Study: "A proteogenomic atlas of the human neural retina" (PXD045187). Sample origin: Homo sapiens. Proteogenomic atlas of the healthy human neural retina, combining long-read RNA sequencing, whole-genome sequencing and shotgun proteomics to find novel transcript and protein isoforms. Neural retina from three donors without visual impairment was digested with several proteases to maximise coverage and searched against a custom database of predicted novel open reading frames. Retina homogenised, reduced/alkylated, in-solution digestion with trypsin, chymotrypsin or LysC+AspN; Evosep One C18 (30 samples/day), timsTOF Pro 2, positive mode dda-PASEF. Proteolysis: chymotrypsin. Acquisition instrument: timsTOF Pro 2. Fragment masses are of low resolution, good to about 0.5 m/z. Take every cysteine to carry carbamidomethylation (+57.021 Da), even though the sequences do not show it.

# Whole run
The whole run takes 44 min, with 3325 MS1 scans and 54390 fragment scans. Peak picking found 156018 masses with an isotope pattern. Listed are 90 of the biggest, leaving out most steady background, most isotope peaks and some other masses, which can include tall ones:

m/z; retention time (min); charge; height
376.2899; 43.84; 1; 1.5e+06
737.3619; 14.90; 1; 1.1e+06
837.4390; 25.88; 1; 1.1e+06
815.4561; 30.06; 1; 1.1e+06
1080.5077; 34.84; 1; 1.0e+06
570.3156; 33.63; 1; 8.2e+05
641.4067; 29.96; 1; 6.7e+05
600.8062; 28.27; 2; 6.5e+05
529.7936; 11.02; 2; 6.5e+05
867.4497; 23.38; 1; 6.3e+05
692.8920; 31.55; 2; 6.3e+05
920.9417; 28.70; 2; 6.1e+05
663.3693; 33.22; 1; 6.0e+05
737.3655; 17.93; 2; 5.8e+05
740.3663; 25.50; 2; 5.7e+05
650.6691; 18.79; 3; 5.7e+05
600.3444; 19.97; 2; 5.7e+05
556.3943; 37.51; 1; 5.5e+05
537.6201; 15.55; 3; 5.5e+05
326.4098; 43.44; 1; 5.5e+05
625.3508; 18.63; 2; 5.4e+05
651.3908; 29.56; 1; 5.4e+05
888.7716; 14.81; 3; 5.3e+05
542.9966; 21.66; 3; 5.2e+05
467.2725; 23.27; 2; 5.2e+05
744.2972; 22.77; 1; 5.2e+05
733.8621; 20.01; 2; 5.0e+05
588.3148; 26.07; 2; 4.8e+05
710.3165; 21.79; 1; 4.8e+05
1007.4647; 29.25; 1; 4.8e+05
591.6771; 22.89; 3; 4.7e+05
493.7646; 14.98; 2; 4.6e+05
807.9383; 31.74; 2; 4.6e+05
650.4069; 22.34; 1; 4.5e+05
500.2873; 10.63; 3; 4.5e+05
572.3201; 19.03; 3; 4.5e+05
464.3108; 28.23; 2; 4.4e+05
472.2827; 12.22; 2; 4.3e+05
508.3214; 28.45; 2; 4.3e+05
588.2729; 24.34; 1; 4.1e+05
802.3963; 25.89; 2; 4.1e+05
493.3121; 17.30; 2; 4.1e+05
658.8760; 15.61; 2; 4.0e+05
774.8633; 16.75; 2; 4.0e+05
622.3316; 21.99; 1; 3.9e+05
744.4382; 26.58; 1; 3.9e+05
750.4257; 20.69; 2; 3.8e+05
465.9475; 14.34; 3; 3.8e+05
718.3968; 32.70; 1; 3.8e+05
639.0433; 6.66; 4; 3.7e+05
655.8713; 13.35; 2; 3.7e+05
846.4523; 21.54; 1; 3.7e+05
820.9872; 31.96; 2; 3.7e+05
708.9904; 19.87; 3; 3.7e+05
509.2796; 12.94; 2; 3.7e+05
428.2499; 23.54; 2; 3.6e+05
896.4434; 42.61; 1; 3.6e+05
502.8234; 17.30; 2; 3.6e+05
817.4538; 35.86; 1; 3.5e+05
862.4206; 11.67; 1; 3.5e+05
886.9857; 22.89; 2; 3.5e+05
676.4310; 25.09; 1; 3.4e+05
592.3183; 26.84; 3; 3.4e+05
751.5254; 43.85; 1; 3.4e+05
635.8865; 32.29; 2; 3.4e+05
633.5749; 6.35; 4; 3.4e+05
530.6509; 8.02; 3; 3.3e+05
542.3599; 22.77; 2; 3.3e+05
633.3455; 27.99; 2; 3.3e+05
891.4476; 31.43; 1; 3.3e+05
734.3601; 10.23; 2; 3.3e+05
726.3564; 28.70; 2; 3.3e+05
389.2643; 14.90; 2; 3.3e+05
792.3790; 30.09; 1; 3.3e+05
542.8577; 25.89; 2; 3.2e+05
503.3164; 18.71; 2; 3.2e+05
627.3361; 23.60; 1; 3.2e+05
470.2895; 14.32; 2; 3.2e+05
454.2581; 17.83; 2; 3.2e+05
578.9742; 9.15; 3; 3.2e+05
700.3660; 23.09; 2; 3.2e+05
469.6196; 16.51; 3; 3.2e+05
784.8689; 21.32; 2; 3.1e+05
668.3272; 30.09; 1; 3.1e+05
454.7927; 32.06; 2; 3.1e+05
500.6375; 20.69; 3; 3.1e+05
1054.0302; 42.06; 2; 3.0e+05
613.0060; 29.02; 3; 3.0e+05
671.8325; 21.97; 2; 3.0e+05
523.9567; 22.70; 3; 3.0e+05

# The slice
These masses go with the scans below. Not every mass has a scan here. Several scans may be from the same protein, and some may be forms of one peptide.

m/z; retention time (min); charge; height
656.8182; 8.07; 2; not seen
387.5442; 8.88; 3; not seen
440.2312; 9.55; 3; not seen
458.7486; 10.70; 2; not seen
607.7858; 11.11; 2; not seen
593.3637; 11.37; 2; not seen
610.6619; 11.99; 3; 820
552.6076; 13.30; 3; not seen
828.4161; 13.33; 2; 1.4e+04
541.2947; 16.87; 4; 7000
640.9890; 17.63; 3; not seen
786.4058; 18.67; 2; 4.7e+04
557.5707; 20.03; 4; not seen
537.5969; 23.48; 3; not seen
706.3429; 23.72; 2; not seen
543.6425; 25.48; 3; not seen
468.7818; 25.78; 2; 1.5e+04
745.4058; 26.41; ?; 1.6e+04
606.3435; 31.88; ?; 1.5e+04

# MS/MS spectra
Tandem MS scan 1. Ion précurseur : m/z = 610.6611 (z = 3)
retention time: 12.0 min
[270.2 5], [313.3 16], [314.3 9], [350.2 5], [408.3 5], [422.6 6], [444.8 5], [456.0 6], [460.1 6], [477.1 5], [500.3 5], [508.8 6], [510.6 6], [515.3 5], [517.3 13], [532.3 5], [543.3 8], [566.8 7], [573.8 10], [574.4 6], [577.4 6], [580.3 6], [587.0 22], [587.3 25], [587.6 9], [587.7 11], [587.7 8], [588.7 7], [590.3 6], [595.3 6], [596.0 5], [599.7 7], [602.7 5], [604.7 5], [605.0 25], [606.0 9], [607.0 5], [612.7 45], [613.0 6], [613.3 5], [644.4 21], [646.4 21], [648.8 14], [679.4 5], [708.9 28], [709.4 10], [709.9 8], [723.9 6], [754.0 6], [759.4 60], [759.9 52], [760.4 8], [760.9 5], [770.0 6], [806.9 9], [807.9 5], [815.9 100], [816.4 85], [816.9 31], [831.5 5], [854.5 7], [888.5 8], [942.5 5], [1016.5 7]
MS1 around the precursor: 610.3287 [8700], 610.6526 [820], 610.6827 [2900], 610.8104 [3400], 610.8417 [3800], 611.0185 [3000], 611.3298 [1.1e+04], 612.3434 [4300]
Assigned peaks: 313.3 is b3, 444.8 is y8++, 508.8 is y9++, 517.3 is y5, 543.3 is b5, 587.3 is y16+++, 605.0 is precursor-H2O+++, 644.4 is y12++, 646.4 is y6, 708.9 is y13++, 759.4 is y14++, 806.9 is y15-H2O++, 815.9 is y15++, 888.5 is y8, 942.5 is b9, 1016.5 is y9
Best hit: AKLTEAAEQNKEAIRSA (prob. 99%)
Source protein: Neurofilament medium polypeptide (NEFM, P07197)

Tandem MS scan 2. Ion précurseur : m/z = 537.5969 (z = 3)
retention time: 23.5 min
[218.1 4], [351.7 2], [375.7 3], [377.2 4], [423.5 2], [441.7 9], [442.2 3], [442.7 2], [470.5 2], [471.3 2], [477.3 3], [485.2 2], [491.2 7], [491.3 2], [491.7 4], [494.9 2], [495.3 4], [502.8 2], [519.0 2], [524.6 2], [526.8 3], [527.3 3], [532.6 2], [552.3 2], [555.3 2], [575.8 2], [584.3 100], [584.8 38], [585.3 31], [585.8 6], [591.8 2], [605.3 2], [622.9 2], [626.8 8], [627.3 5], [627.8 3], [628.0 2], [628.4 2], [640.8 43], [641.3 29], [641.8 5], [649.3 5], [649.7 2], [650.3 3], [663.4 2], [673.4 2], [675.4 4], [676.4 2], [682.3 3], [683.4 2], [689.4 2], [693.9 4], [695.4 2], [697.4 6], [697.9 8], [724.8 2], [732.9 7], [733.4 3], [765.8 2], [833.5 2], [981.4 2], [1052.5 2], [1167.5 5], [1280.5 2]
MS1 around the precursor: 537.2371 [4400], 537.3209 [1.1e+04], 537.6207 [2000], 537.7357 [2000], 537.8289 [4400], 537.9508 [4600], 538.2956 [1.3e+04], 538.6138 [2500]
Assigned peaks: 218.1 is y2, 377.2 is b6++, 441.7 is b7++, 477.3 is b4-H2O, 491.2 is b8++, 495.3 is b4, 526.8 is b9++, 584.3 is b10++, 626.8 is y11++, 640.8 is b11++, 675.4 is y12-H2O++, 697.4 is b12++, 732.9 is b13++, 1167.5 is b10, 1280.5 is b11
Best hit: RSNHEEEVADLLAQ (prob. 99%)
Source protein: Neurofilament medium polypeptide (NEFM, P07197)

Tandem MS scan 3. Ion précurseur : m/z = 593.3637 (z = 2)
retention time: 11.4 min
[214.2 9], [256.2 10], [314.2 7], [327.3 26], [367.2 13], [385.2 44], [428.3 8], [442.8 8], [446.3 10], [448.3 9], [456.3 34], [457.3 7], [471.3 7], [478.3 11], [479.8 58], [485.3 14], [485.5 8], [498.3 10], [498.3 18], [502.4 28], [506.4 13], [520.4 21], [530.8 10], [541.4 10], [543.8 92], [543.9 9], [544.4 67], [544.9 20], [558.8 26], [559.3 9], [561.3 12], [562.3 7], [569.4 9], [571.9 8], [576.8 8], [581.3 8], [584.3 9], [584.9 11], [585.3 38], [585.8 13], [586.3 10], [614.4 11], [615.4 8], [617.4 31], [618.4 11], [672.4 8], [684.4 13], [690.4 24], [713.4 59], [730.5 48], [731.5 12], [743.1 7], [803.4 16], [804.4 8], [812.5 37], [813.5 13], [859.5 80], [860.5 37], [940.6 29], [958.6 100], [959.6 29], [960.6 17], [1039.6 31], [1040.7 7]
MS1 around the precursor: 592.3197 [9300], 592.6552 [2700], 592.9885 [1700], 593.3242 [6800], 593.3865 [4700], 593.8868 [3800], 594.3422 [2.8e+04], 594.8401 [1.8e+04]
Assigned peaks: 327.3 is b3, 428.3 is a4, 456.3 is b4, 457.3 is b4 iso1, 479.8 is y8++, 485.3 is y4-NH3, 502.4 is y4, 541.4 is a5, 543.8 is y9++, 569.4 is b5, 584.3 is precursor-H2O++, 585.3 is precursor-NH3++, 617.4 is y5, 618.4 is y5 iso1, 684.4 is b6, 713.4 is y6-NH3, 730.5 is y6, 731.5 is y6 iso1, 812.5 is b7, 813.5 is b7 iso1, 859.5 is y7, 860.5 is y7 iso1, 940.6 is b8, 958.6 is y8, 959.6 is y8 iso1, 1039.6 is b9, 1040.7 is b9 iso1
Best hit: VKVELDKKVQ (prob. 99%)
Source protein: Neurofilament medium polypeptide (NEFM, P07197)

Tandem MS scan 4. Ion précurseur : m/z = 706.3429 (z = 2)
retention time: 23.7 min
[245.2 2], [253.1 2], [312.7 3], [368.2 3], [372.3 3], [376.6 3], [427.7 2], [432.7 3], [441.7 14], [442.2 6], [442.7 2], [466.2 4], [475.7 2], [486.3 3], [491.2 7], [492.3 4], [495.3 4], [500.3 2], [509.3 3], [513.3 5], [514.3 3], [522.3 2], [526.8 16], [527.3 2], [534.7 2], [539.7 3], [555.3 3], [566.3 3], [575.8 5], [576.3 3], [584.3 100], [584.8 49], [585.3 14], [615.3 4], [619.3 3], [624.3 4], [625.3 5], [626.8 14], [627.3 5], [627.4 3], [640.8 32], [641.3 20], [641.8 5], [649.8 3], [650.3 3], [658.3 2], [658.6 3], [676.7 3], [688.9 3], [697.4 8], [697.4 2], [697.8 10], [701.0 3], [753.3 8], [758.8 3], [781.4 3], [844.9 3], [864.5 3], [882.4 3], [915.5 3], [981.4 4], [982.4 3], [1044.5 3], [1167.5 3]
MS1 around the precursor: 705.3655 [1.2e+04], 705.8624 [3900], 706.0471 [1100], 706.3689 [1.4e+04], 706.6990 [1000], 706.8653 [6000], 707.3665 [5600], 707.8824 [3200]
Compared with scan 2, this peptide measures about 199.10 Da lighter. Recurring here: that scan's b4, b7++, b9++, b10, b10++ and b11++.
Assigned peaks: 245.2 is y2, 441.7 is b7++, 495.3 is b4, 526.8 is b9++, 584.3 is b10++, 584.8 is y10++, 624.3 is b5, 640.8 is b11++, 641.3 is y6-H2O, 697.4 is precursor-H2O++, 753.3 is b6, 864.5 is b7-H2O, 882.4 is b7, 981.4 is b8, 982.4 is b8 iso1, 1167.5 is b10
Best hit: RSNHEEEVADLL (prob. 99%)
Source protein: Neurofilament medium polypeptide (NEFM, P07197)

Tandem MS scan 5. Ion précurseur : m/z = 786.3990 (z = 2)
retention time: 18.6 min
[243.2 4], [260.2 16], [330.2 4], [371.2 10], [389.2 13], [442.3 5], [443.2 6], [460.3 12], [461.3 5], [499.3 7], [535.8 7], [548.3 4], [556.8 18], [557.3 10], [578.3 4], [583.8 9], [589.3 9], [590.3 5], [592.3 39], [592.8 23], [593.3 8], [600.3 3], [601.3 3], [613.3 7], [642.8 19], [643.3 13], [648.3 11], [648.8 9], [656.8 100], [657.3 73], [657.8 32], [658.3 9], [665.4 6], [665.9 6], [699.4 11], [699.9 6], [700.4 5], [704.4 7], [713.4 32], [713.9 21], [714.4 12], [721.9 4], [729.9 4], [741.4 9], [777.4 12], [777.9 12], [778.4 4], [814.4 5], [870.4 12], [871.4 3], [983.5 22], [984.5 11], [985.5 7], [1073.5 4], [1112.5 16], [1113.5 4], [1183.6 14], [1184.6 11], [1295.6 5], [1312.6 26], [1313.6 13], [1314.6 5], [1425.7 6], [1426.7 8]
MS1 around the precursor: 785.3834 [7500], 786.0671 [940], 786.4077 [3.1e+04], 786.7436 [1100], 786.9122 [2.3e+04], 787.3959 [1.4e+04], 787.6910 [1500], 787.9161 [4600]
Assigned peaks: 260.2 is y2, 371.2 is b3, 389.2 is y3, 442.3 is y4-H2O, 443.2 is y4-NH3, 460.3 is y4, 499.3 is b4, 556.8 is b9++, 589.3 is y5, 592.3 is b10++ or y10-H2O++, 601.3 is y10++, 613.3 is b5, 656.8 is b11++, 665.4 is y11++, 713.4 is b12++ or a6, 729.9 is y12++, 741.4 is b6, 777.4 is precursor-H2O++, 814.4 is y7-NH3, 870.4 is b7, 871.4 is b7 iso1, 983.5 is b8, 984.5 is b8 iso1, 1073.5 is y9, 1112.5 is b9, 1113.5 is b9 iso1, 1183.6 is b10, 1295.6 is b11-NH3, 1312.6 is b11, 1313.6 is b11 iso1, 1425.7 is b12
Best hit: LEQQNKEIEAEIQ (prob. 99%)
Source protein: Neurofilament medium polypeptide (NEFM, P07197)

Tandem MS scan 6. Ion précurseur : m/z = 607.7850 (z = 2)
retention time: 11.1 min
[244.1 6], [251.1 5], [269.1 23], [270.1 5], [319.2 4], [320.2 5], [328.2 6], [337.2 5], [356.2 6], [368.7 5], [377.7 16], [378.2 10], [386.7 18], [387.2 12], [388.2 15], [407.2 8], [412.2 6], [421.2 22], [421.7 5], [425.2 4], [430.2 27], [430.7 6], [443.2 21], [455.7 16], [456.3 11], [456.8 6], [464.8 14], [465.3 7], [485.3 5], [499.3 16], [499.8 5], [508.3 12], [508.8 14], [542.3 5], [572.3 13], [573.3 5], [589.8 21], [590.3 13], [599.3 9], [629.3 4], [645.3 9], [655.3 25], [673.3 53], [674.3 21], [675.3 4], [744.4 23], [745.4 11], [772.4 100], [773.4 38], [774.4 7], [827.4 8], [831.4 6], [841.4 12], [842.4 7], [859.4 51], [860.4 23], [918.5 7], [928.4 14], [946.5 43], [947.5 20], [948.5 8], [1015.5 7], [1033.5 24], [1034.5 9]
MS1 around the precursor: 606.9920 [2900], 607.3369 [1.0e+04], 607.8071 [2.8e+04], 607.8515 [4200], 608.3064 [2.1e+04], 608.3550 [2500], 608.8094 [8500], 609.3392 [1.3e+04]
Assigned peaks: 244.1 is b2, 251.1 is y2-H2O, 269.1 is y2, 356.2 is y3, 386.7 is b8++, 388.2 is b4, 425.2 is y4-H2O, 430.2 is b9++, 443.2 is y4, 485.3 is b5, 542.3 is y5, 572.3 is b6, 573.3 is b6 iso1, 645.3 is a7, 655.3 is b7-H2O, 673.3 is b7, 674.3 is b7 iso1, 744.4 is a8, 772.4 is b8, 773.4 is b8 iso1, 827.4 is y8, 831.4 is a9, 841.4 is b9-H2O, 859.4 is b9, 860.4 is b9 iso1, 918.5 is a10, 928.4 is b10-H2O, 946.5 is b10, 947.5 is b10 iso1, 1015.5 is b11-H2O, 1033.5 is b11, 1034.5 is b11 iso1
Best hit: SRGSPSTVSSSY (prob. 99%)
Source protein: Neurofilament medium polypeptide (NEFM, P07197)

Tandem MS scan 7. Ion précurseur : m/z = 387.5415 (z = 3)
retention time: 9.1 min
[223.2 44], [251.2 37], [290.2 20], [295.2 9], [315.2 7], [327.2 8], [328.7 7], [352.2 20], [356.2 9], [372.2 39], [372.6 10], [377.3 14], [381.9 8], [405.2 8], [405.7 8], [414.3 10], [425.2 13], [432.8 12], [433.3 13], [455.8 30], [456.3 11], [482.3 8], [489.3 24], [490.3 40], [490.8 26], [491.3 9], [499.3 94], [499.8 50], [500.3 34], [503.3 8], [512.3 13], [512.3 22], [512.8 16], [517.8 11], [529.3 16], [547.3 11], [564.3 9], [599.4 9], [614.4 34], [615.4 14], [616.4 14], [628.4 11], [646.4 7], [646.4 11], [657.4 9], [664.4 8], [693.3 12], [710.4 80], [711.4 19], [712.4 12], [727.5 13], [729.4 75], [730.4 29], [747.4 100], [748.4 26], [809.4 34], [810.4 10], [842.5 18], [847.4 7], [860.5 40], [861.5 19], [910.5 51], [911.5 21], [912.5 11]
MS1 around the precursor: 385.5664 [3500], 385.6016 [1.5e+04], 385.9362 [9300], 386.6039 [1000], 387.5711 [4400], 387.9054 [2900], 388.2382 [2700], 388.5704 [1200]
Assigned peaks: 223.2 is a2, 251.2 is b2, 352.2 is b3, 381.9 is precursor-H2O+++, 405.2 is y6++, 425.2 is y3, 432.8 is b7++, 455.8 is y7++, 490.3 is b8++, 503.3 is y8-H2O++, 512.3 is y8++, 564.3 is y4-NH3, 693.3 is y5-NH3, 710.4 is y5, 711.4 is y5 iso1, 809.4 is y6, 810.4 is y6 iso1, 847.4 is b7-NH3, 910.5 is y7, 911.5 is y7 iso1
Best hit: HITVERKDY (prob. 99%)
Source protein: Neurofilament medium polypeptide (NEFM, P07197)

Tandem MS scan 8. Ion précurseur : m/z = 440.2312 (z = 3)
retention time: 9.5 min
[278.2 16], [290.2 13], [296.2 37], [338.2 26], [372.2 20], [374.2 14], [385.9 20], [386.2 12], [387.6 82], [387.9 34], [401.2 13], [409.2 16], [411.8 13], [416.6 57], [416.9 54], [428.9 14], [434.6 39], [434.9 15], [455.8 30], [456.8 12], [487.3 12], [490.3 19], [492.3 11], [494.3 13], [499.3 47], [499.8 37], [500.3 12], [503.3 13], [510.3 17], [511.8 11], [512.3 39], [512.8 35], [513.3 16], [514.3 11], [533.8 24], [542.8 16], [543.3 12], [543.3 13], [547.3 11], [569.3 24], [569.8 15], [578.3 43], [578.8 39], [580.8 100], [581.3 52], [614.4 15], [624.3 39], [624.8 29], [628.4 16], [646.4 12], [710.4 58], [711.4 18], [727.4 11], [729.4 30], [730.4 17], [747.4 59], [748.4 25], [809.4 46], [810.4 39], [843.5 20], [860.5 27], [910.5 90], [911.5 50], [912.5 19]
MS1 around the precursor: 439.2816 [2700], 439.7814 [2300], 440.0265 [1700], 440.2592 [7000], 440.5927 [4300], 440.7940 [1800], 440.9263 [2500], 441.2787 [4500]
Against scan 7, this peptide measures about 158.07 Da heavier. Recurring here: scan 7's y5, y6, y7 and y7++. Shifted by that mass, divided by the ion's charge: scan 7's b2 to 409.2 (b4 here), b3 to 510.3 (b5 here), b7++ to 511.8 (b9++ here), b8++ to 569.3 (b10++ here).
Assigned peaks: 278.2 is b3-H2O, 296.2 is b3, 387.6 is y9+++, 409.2 is b4, 416.6 is y10+++, 434.6 is precursor-H2O+++, 455.8 is y7++, 492.3 is b5-H2O, 510.3 is b5, 511.8 is b9++, 569.3 is b10++, 580.8 is y9++, 581.3 is y4, 624.3 is y10++, 710.4 is y5, 711.4 is y5 iso1, 809.4 is y6, 910.5 is y7, 911.5 is y7 iso1
Best hit: ASHITVERKDY (prob. 99%)
Source protein: Neurofilament medium polypeptide (NEFM, P07197)

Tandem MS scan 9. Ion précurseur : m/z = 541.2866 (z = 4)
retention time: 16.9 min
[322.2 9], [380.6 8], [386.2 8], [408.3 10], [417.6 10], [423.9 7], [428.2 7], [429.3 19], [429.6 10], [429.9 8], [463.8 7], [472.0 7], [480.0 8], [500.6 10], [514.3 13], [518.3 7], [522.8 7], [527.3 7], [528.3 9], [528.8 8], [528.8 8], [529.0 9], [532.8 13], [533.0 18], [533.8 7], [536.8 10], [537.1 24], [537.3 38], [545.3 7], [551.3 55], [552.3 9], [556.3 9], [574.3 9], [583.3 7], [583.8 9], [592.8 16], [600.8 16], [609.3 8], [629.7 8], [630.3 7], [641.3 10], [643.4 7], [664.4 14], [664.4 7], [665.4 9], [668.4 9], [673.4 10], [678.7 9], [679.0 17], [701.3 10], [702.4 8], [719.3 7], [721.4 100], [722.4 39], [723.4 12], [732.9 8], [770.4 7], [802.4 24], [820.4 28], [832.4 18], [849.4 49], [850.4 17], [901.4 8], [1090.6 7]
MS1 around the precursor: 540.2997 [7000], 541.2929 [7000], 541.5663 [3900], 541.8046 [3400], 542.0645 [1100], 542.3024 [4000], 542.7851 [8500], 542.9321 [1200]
Assigned peaks: 322.2 is y2, 408.3 is b7++, 500.6 is b13+++, 551.3 is y4, 552.3 is y4 iso1, 600.8 is b10++, 641.3 is y16+++, 664.4 is y5, 668.4 is b6-H2O, 679.0 is y17+++, 721.4 is y6, 722.4 is y6 iso1, 832.4 is y7-NH3, 849.4 is y7, 850.4 is y7 iso1, 1090.6 is y9
Best hit: KLSRSNEKEQLQGLNDRF (prob. 99%)
Source protein: Neurofilament medium polypeptide (NEFM, P07197)

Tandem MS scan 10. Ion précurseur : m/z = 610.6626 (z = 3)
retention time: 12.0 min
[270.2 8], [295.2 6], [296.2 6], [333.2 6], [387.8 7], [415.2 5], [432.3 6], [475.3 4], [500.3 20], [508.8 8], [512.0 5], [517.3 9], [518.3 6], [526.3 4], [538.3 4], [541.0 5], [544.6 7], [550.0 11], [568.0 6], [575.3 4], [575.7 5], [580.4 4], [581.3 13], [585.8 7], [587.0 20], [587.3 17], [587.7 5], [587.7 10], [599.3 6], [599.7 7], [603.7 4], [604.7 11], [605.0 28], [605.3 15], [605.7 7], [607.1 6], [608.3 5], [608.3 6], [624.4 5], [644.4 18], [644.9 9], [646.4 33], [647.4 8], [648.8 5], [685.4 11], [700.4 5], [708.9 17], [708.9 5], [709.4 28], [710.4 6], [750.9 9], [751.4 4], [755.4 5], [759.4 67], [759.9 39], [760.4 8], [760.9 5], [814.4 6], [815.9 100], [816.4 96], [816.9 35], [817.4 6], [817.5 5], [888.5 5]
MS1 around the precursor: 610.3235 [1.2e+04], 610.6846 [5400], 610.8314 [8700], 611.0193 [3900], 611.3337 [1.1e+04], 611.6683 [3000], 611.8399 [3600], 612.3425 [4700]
The same precursor as scan 1 and at about the same time. The peaks in common include scan 1's y6, y8, y9++, y12++, y13++, y14++, y15++ and y16+++.
Assigned peaks: 295.2 is b3-H2O, 333.2 is y3, 508.8 is y9++, 517.3 is y5, 526.3 is b5-NH3, 581.3 is b16+++ or y16-H2O+++, 587.0 is y16+++, 605.0 is precursor-H2O+++, 644.4 is y12++, 646.4 is y6, 647.4 is y6 iso1, 685.4 is b7, 708.9 is y13++, 759.4 is y14++, 814.4 is b8, 815.9 is y15++, 888.5 is y8
Best hit: AKLTEAAEQNKEAIRSA (prob. 99%)
Source protein: Neurofilament medium polypeptide (NEFM, P07197)

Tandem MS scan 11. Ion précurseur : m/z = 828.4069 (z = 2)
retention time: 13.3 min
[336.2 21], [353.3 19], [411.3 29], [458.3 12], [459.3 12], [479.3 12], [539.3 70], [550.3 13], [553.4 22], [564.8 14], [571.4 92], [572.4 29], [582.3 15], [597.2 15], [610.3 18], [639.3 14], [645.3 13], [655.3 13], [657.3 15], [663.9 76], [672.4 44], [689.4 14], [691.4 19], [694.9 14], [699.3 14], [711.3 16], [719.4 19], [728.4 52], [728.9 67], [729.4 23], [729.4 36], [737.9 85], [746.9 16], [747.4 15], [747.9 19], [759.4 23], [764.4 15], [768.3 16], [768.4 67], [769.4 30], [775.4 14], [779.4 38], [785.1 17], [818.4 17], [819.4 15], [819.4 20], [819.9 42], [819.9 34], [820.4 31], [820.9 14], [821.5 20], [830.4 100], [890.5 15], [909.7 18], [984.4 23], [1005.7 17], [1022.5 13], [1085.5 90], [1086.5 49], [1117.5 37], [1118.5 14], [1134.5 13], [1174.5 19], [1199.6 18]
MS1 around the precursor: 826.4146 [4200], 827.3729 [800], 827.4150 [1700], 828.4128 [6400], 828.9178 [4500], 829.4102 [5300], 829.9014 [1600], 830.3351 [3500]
Assigned peaks: 411.3 is y3, 458.3 is b4, 539.3 is y5, 553.4 is b5-H2O, 571.4 is b5, 572.4 is b5 iso1, 663.9 is y13++, 672.4 is b6, 711.3 is y7, 728.4 is y14++, 737.9 is b15++, 759.4 is b7, 768.4 is y8, 769.4 is y8 iso1, 819.9 is precursor-H2O++, 984.4 is y10, 1085.5 is y11, 1086.5 is y11 iso1, 1117.5 is b11, 1118.5 is b11 iso1, 1174.5 is b12
Best hit: TVEKITSEGGDGATKY (prob. 99%)
Source protein: Neurofilament medium polypeptide (NEFM, P07197)

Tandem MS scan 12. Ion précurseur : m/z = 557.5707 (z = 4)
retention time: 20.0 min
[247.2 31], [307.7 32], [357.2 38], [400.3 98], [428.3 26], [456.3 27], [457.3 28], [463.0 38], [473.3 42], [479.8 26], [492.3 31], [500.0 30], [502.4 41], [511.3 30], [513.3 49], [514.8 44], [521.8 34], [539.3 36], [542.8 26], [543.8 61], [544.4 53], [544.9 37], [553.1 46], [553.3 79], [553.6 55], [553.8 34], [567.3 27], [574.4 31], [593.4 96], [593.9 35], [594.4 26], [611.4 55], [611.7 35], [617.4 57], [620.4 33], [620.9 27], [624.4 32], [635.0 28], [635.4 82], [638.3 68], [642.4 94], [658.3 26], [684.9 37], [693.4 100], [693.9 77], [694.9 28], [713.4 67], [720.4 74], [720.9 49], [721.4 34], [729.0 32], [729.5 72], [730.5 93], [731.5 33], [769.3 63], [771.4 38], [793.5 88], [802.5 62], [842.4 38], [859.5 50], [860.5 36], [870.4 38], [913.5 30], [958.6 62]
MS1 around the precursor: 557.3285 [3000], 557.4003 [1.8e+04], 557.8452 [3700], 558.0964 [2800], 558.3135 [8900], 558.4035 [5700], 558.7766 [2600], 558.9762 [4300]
Relative to scan 3, the neutral mass is about 1041.54 Da heavier. The peaks in common include scan 3's y4, y5, y6, y7, y8, y8++ and y9++.
Assigned peaks: 400.3 is b3, 479.8 is y8++, 502.4 is y4, 513.3 is b4, 521.8 is b9++, 543.8 is y9++, 553.3 is precursor-H2O++++, 593.4 is y10++, 617.4 is y5, 635.4 is b11++, 642.4 is b5, 684.9 is b12++, 693.4 is y12++, 729.0 is y13++, 730.5 is y6, 731.5 is y6 iso1, 771.4 is b6, 793.5 is y14++, 842.4 is b7, 859.5 is y7, 958.6 is y8
Best hit: RKDIEEASLVKVELDKKVQ (prob. 99%)
Source protein: Neurofilament medium polypeptide (NEFM, P07197)

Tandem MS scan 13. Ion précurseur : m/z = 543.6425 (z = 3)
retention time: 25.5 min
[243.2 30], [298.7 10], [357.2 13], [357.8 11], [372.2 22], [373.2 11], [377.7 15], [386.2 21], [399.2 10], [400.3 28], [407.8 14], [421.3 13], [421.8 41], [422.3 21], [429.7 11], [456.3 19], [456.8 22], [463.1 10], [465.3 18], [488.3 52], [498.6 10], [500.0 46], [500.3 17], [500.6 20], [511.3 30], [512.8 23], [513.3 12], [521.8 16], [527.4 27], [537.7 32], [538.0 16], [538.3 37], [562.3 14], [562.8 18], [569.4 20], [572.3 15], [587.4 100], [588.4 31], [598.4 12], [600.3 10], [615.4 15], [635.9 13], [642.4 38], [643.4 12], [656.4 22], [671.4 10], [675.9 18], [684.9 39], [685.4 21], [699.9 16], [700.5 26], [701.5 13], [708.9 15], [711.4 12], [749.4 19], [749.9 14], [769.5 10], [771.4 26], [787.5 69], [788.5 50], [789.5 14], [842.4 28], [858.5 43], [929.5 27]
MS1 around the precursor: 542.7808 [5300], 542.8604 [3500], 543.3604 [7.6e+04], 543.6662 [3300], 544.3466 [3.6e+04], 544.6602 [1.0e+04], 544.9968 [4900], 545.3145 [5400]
Relative to scan 12, the neutral mass is about 598.35 Da lighter. The peaks in common include that scan's b3, b4, b5, b6, b7, b9++ and b12++. Shifted by that mass, divided by the ion's charge: scan 12's y13++ to 429.7 (y8++ here).
Assigned peaks: 243.2 is y2-H2O, 372.2 is a3, 400.3 is b3, 421.8 is b7++, 429.7 is y8++, 465.3 is b8++, 488.3 is y4, 500.0 is b13+++, 513.3 is b4, 521.8 is b9++, 537.7 is precursor-H2O+++, 569.4 is y5-H2O, 587.4 is y5, 588.4 is y5 iso1, 615.4 is y11++, 642.4 is b5, 643.4 is b5 iso1, 684.9 is b12++, 700.5 is y6, 701.5 is y6 iso1, 749.4 is b13++, 771.4 is b6, 787.5 is y7, 842.4 is b7, 858.5 is y8, 929.5 is b8
Best hit: RKDIEEASLVKVEL (prob. 99%)
Source protein: Neurofilament medium polypeptide (NEFM, P07197)

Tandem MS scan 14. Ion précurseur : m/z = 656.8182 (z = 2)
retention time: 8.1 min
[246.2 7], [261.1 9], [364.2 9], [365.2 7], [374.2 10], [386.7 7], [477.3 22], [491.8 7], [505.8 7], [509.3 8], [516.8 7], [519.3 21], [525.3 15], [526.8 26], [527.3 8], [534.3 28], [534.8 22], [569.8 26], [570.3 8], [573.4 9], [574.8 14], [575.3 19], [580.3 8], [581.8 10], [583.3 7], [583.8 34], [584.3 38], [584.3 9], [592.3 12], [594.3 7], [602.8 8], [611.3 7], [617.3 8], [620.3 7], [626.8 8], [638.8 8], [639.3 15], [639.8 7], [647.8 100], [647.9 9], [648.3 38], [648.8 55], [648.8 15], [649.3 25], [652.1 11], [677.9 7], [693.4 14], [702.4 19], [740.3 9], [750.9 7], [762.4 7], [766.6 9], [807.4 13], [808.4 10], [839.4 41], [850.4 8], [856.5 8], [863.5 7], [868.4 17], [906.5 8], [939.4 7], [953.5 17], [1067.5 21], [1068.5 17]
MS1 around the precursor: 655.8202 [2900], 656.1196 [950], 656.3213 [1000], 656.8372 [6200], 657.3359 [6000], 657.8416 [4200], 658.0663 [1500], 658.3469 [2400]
Assigned peaks: 246.2 is y2, 261.1 is b2, 374.2 is y3, 477.3 is y8++, 526.8 is y9++, 534.3 is b9++, 573.4 is y5, 583.8 is b10++, 592.3 is y10++, 594.3 is b5-NH3, 611.3 is b5, 647.8 is precursor-H2O++, 702.4 is y6, 740.3 is b6, 839.4 is y7, 850.4 is b7-H2O, 868.4 is b7, 939.4 is b8, 953.5 is y8, 1067.5 is b9, 1068.5 is b9 iso1
Best hit: EMVNHEKAQVQ (prob. 99%)
Source protein: Neurofilament medium polypeptide (NEFM, P07197)

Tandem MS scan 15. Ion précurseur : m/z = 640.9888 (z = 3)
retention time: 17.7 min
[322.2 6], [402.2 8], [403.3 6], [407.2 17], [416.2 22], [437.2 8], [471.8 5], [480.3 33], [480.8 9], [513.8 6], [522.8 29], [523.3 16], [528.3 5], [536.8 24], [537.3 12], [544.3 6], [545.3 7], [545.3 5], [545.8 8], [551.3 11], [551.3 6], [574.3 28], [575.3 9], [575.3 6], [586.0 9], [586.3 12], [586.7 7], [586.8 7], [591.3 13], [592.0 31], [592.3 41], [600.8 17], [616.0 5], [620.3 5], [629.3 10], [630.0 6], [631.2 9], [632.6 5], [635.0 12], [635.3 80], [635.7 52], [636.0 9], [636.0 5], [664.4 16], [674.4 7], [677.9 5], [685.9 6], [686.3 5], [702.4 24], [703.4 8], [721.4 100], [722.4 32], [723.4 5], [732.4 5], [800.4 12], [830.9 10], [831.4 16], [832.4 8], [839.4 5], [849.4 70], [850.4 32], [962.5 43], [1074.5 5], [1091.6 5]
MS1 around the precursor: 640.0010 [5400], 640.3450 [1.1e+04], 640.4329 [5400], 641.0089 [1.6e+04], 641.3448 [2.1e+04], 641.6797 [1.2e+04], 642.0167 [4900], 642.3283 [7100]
Compared with scan 9, this peptide measures about 241.17 Da lighter. Shared peaks include scan 9's y2, y4, y5, y6 and y7. Moved by the same mass, divided by the ion's charge: that scan's b10++ to 480.3 (b8++ here).
Assigned peaks: 322.2 is y2, 416.2 is b7++, 437.2 is y3, 480.3 is b8++, 536.8 is b9++ or y9-H2O++, 545.8 is y9++, 551.3 is y4, 574.3 is b5, 575.3 is b5 iso1, 586.3 is b15+++, 592.0 is b10-H2O++, 600.8 is b10++, 620.3 is b11-H2O++, 629.3 is b11++, 635.3 is precursor-H2O+++, 664.4 is y5, 685.9 is b12++, 702.4 is b6, 721.4 is y6, 722.4 is y6 iso1, 800.4 is b14++, 830.9 is y14-NH3++ or y14-H2O++, 831.4 is b7, 839.4 is y14++, 849.4 is y7, 850.4 is y7 iso1, 962.5 is y8
Best hit: SRSNEKEQLQGLNDRF (prob. 99%)
Source protein: Neurofilament medium polypeptide (NEFM, P07197)

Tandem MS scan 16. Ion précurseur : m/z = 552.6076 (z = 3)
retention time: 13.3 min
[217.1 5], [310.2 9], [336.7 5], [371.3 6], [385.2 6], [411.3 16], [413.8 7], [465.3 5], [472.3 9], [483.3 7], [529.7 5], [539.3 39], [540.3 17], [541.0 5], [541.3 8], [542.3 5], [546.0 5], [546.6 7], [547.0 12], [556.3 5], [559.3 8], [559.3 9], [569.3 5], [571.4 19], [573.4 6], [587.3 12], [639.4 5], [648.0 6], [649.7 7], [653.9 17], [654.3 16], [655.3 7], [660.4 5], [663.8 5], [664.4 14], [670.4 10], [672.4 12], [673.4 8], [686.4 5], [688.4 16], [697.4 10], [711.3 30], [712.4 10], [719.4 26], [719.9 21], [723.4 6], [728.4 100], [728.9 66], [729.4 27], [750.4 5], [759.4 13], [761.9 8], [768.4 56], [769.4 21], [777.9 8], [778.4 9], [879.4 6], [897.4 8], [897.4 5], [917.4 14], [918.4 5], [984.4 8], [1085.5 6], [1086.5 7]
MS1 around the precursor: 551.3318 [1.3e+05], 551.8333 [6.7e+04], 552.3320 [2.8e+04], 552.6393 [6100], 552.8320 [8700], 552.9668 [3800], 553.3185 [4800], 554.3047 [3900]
Same neutral mass as scan 11, in a different charge state and at about the same time. The peaks in common include scan 11's y3, y5, y7, y8, y10, y11, y13++ and y14++.
Assigned peaks: 310.2 is y2, 336.7 is b6++, 411.3 is y3, 465.3 is y4-NH3, 539.3 is y5, 540.3 is y5 iso1, 547.0 is precursor-H2O+++, 559.3 is b11++, 571.4 is b5, 654.3 is y6, 655.3 is y6 iso1, 663.8 is y13++, 672.4 is b6, 711.3 is y7, 712.4 is y7 iso1, 719.4 is y14-H2O++, 728.4 is y14++, 750.4 is y8-H2O, 759.4 is b7, 768.4 is y8, 769.4 is y8 iso1, 777.9 is y15++, 879.4 is y9-H2O, 897.4 is y9, 984.4 is y10, 1085.5 is y11
Best hit: TVEKITSEGGDGATKY (prob. 99%)
Source protein: Neurofilament medium polypeptide (NEFM, P07197)

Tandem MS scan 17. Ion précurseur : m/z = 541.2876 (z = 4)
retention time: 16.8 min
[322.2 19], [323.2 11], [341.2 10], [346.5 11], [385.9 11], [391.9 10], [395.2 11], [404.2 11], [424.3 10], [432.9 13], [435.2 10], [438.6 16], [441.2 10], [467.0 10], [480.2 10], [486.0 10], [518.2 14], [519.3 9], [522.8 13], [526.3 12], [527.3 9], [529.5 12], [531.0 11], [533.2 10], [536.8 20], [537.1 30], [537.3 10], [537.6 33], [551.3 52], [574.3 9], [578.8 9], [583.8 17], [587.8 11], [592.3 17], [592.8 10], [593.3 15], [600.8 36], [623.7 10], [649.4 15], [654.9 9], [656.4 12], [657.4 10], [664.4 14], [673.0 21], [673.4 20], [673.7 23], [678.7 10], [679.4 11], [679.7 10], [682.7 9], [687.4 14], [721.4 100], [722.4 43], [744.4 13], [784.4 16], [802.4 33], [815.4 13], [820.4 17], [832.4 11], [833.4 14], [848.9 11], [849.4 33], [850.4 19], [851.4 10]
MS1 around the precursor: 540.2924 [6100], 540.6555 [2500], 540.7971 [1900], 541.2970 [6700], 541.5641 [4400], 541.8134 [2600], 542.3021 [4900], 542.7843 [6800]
Same precursor as scan 9 and at about the same time. Shared peaks include that scan's b10++, y2, y4, y5, y6 and y7.
Assigned peaks: 322.2 is y2, 533.2 is y4-H2O, 551.3 is y4, 600.8 is b10++, 664.4 is y5, 721.4 is y6, 722.4 is y6 iso1, 815.4 is b7, 832.4 is y7-NH3, 849.4 is y7, 850.4 is y7 iso1
Best hit: KLSRSNEKEQLQGLNDRF (prob. 99%)
Source protein: Neurofilament medium polypeptide (NEFM, P07197)

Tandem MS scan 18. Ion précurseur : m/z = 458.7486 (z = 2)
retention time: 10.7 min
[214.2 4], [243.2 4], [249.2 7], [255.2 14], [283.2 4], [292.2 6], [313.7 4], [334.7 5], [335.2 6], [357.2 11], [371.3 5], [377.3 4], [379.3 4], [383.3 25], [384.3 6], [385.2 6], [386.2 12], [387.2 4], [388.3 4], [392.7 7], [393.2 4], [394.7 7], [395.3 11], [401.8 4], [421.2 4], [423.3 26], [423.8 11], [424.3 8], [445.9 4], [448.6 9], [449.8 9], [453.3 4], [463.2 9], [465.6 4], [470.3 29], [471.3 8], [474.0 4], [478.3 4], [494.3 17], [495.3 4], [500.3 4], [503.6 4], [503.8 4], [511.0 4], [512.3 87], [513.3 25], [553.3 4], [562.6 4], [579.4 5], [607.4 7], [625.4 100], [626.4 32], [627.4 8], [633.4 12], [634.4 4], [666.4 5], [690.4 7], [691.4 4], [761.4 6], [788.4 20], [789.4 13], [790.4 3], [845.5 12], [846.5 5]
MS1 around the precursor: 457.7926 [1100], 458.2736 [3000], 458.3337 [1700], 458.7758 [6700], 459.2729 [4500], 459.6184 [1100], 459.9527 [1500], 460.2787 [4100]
Assigned peaks: 255.2 is y2, 292.2 is b3, 377.3 is a4, 383.3 is y3, 384.3 is y3 iso1, 423.3 is y7++, 449.8 is precursor-H2O++, 494.3 is y4-H2O, 512.3 is y4, 513.3 is y4 iso1, 607.4 is y5-H2O, 625.4 is y5, 626.4 is y5 iso1, 761.4 is b7, 788.4 is y6, 789.4 is y6 iso1, 845.5 is y7, 846.5 is y7 iso1
Best hit: AGYIEKVH (prob. 99%)
Source protein: Neurofilament medium polypeptide (NEFM, P07197)

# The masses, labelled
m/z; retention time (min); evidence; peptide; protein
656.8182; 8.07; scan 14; EMVNHEKAQVQ; NEFM
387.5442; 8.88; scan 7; HITVERKDY; NEFM
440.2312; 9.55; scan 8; ASHITVERKDY; NEFM
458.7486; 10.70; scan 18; AGYIEKVH; NEFM
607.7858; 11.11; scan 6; SRGSPSTVSSSY; NEFM
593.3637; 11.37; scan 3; VKVELDKKVQ; NEFM
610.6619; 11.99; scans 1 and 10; AKLTEAAEQNKEAIRSA; NEFM
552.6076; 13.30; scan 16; TVEKITSEGGDGATKY; NEFM
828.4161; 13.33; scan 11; TVEKITSEGGDGATKY; NEFM
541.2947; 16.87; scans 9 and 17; KLSRSNEKEQLQGLNDRF; NEFM
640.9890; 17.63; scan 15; SRSNEKEQLQGLNDRF; NEFM
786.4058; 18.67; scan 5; LEQQNKEIEAEIQ; NEFM
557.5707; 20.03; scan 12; RKDIEEASLVKVELDKKVQ; NEFM
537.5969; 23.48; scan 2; RSNHEEEVADLLAQ; NEFM
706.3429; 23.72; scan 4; RSNHEEEVADLL; NEFM
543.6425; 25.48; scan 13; RKDIEEASLVKVEL; NEFM
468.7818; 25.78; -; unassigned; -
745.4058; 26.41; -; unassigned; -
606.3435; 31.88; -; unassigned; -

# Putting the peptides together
- Scans 1, 2, 3, 4, 5, 6, 7, 8, 9, 10, 11, 12, 13, 14, 15, 16, 17 and 18: 15 peptides of Neurofilament medium polypeptide (NEFM, P07197). These scans cover residues 41-52, 95-120, 122-134, 162-172, 207-225, 235-248, 251-261, 297-313 and 857-872 of its 916 residues.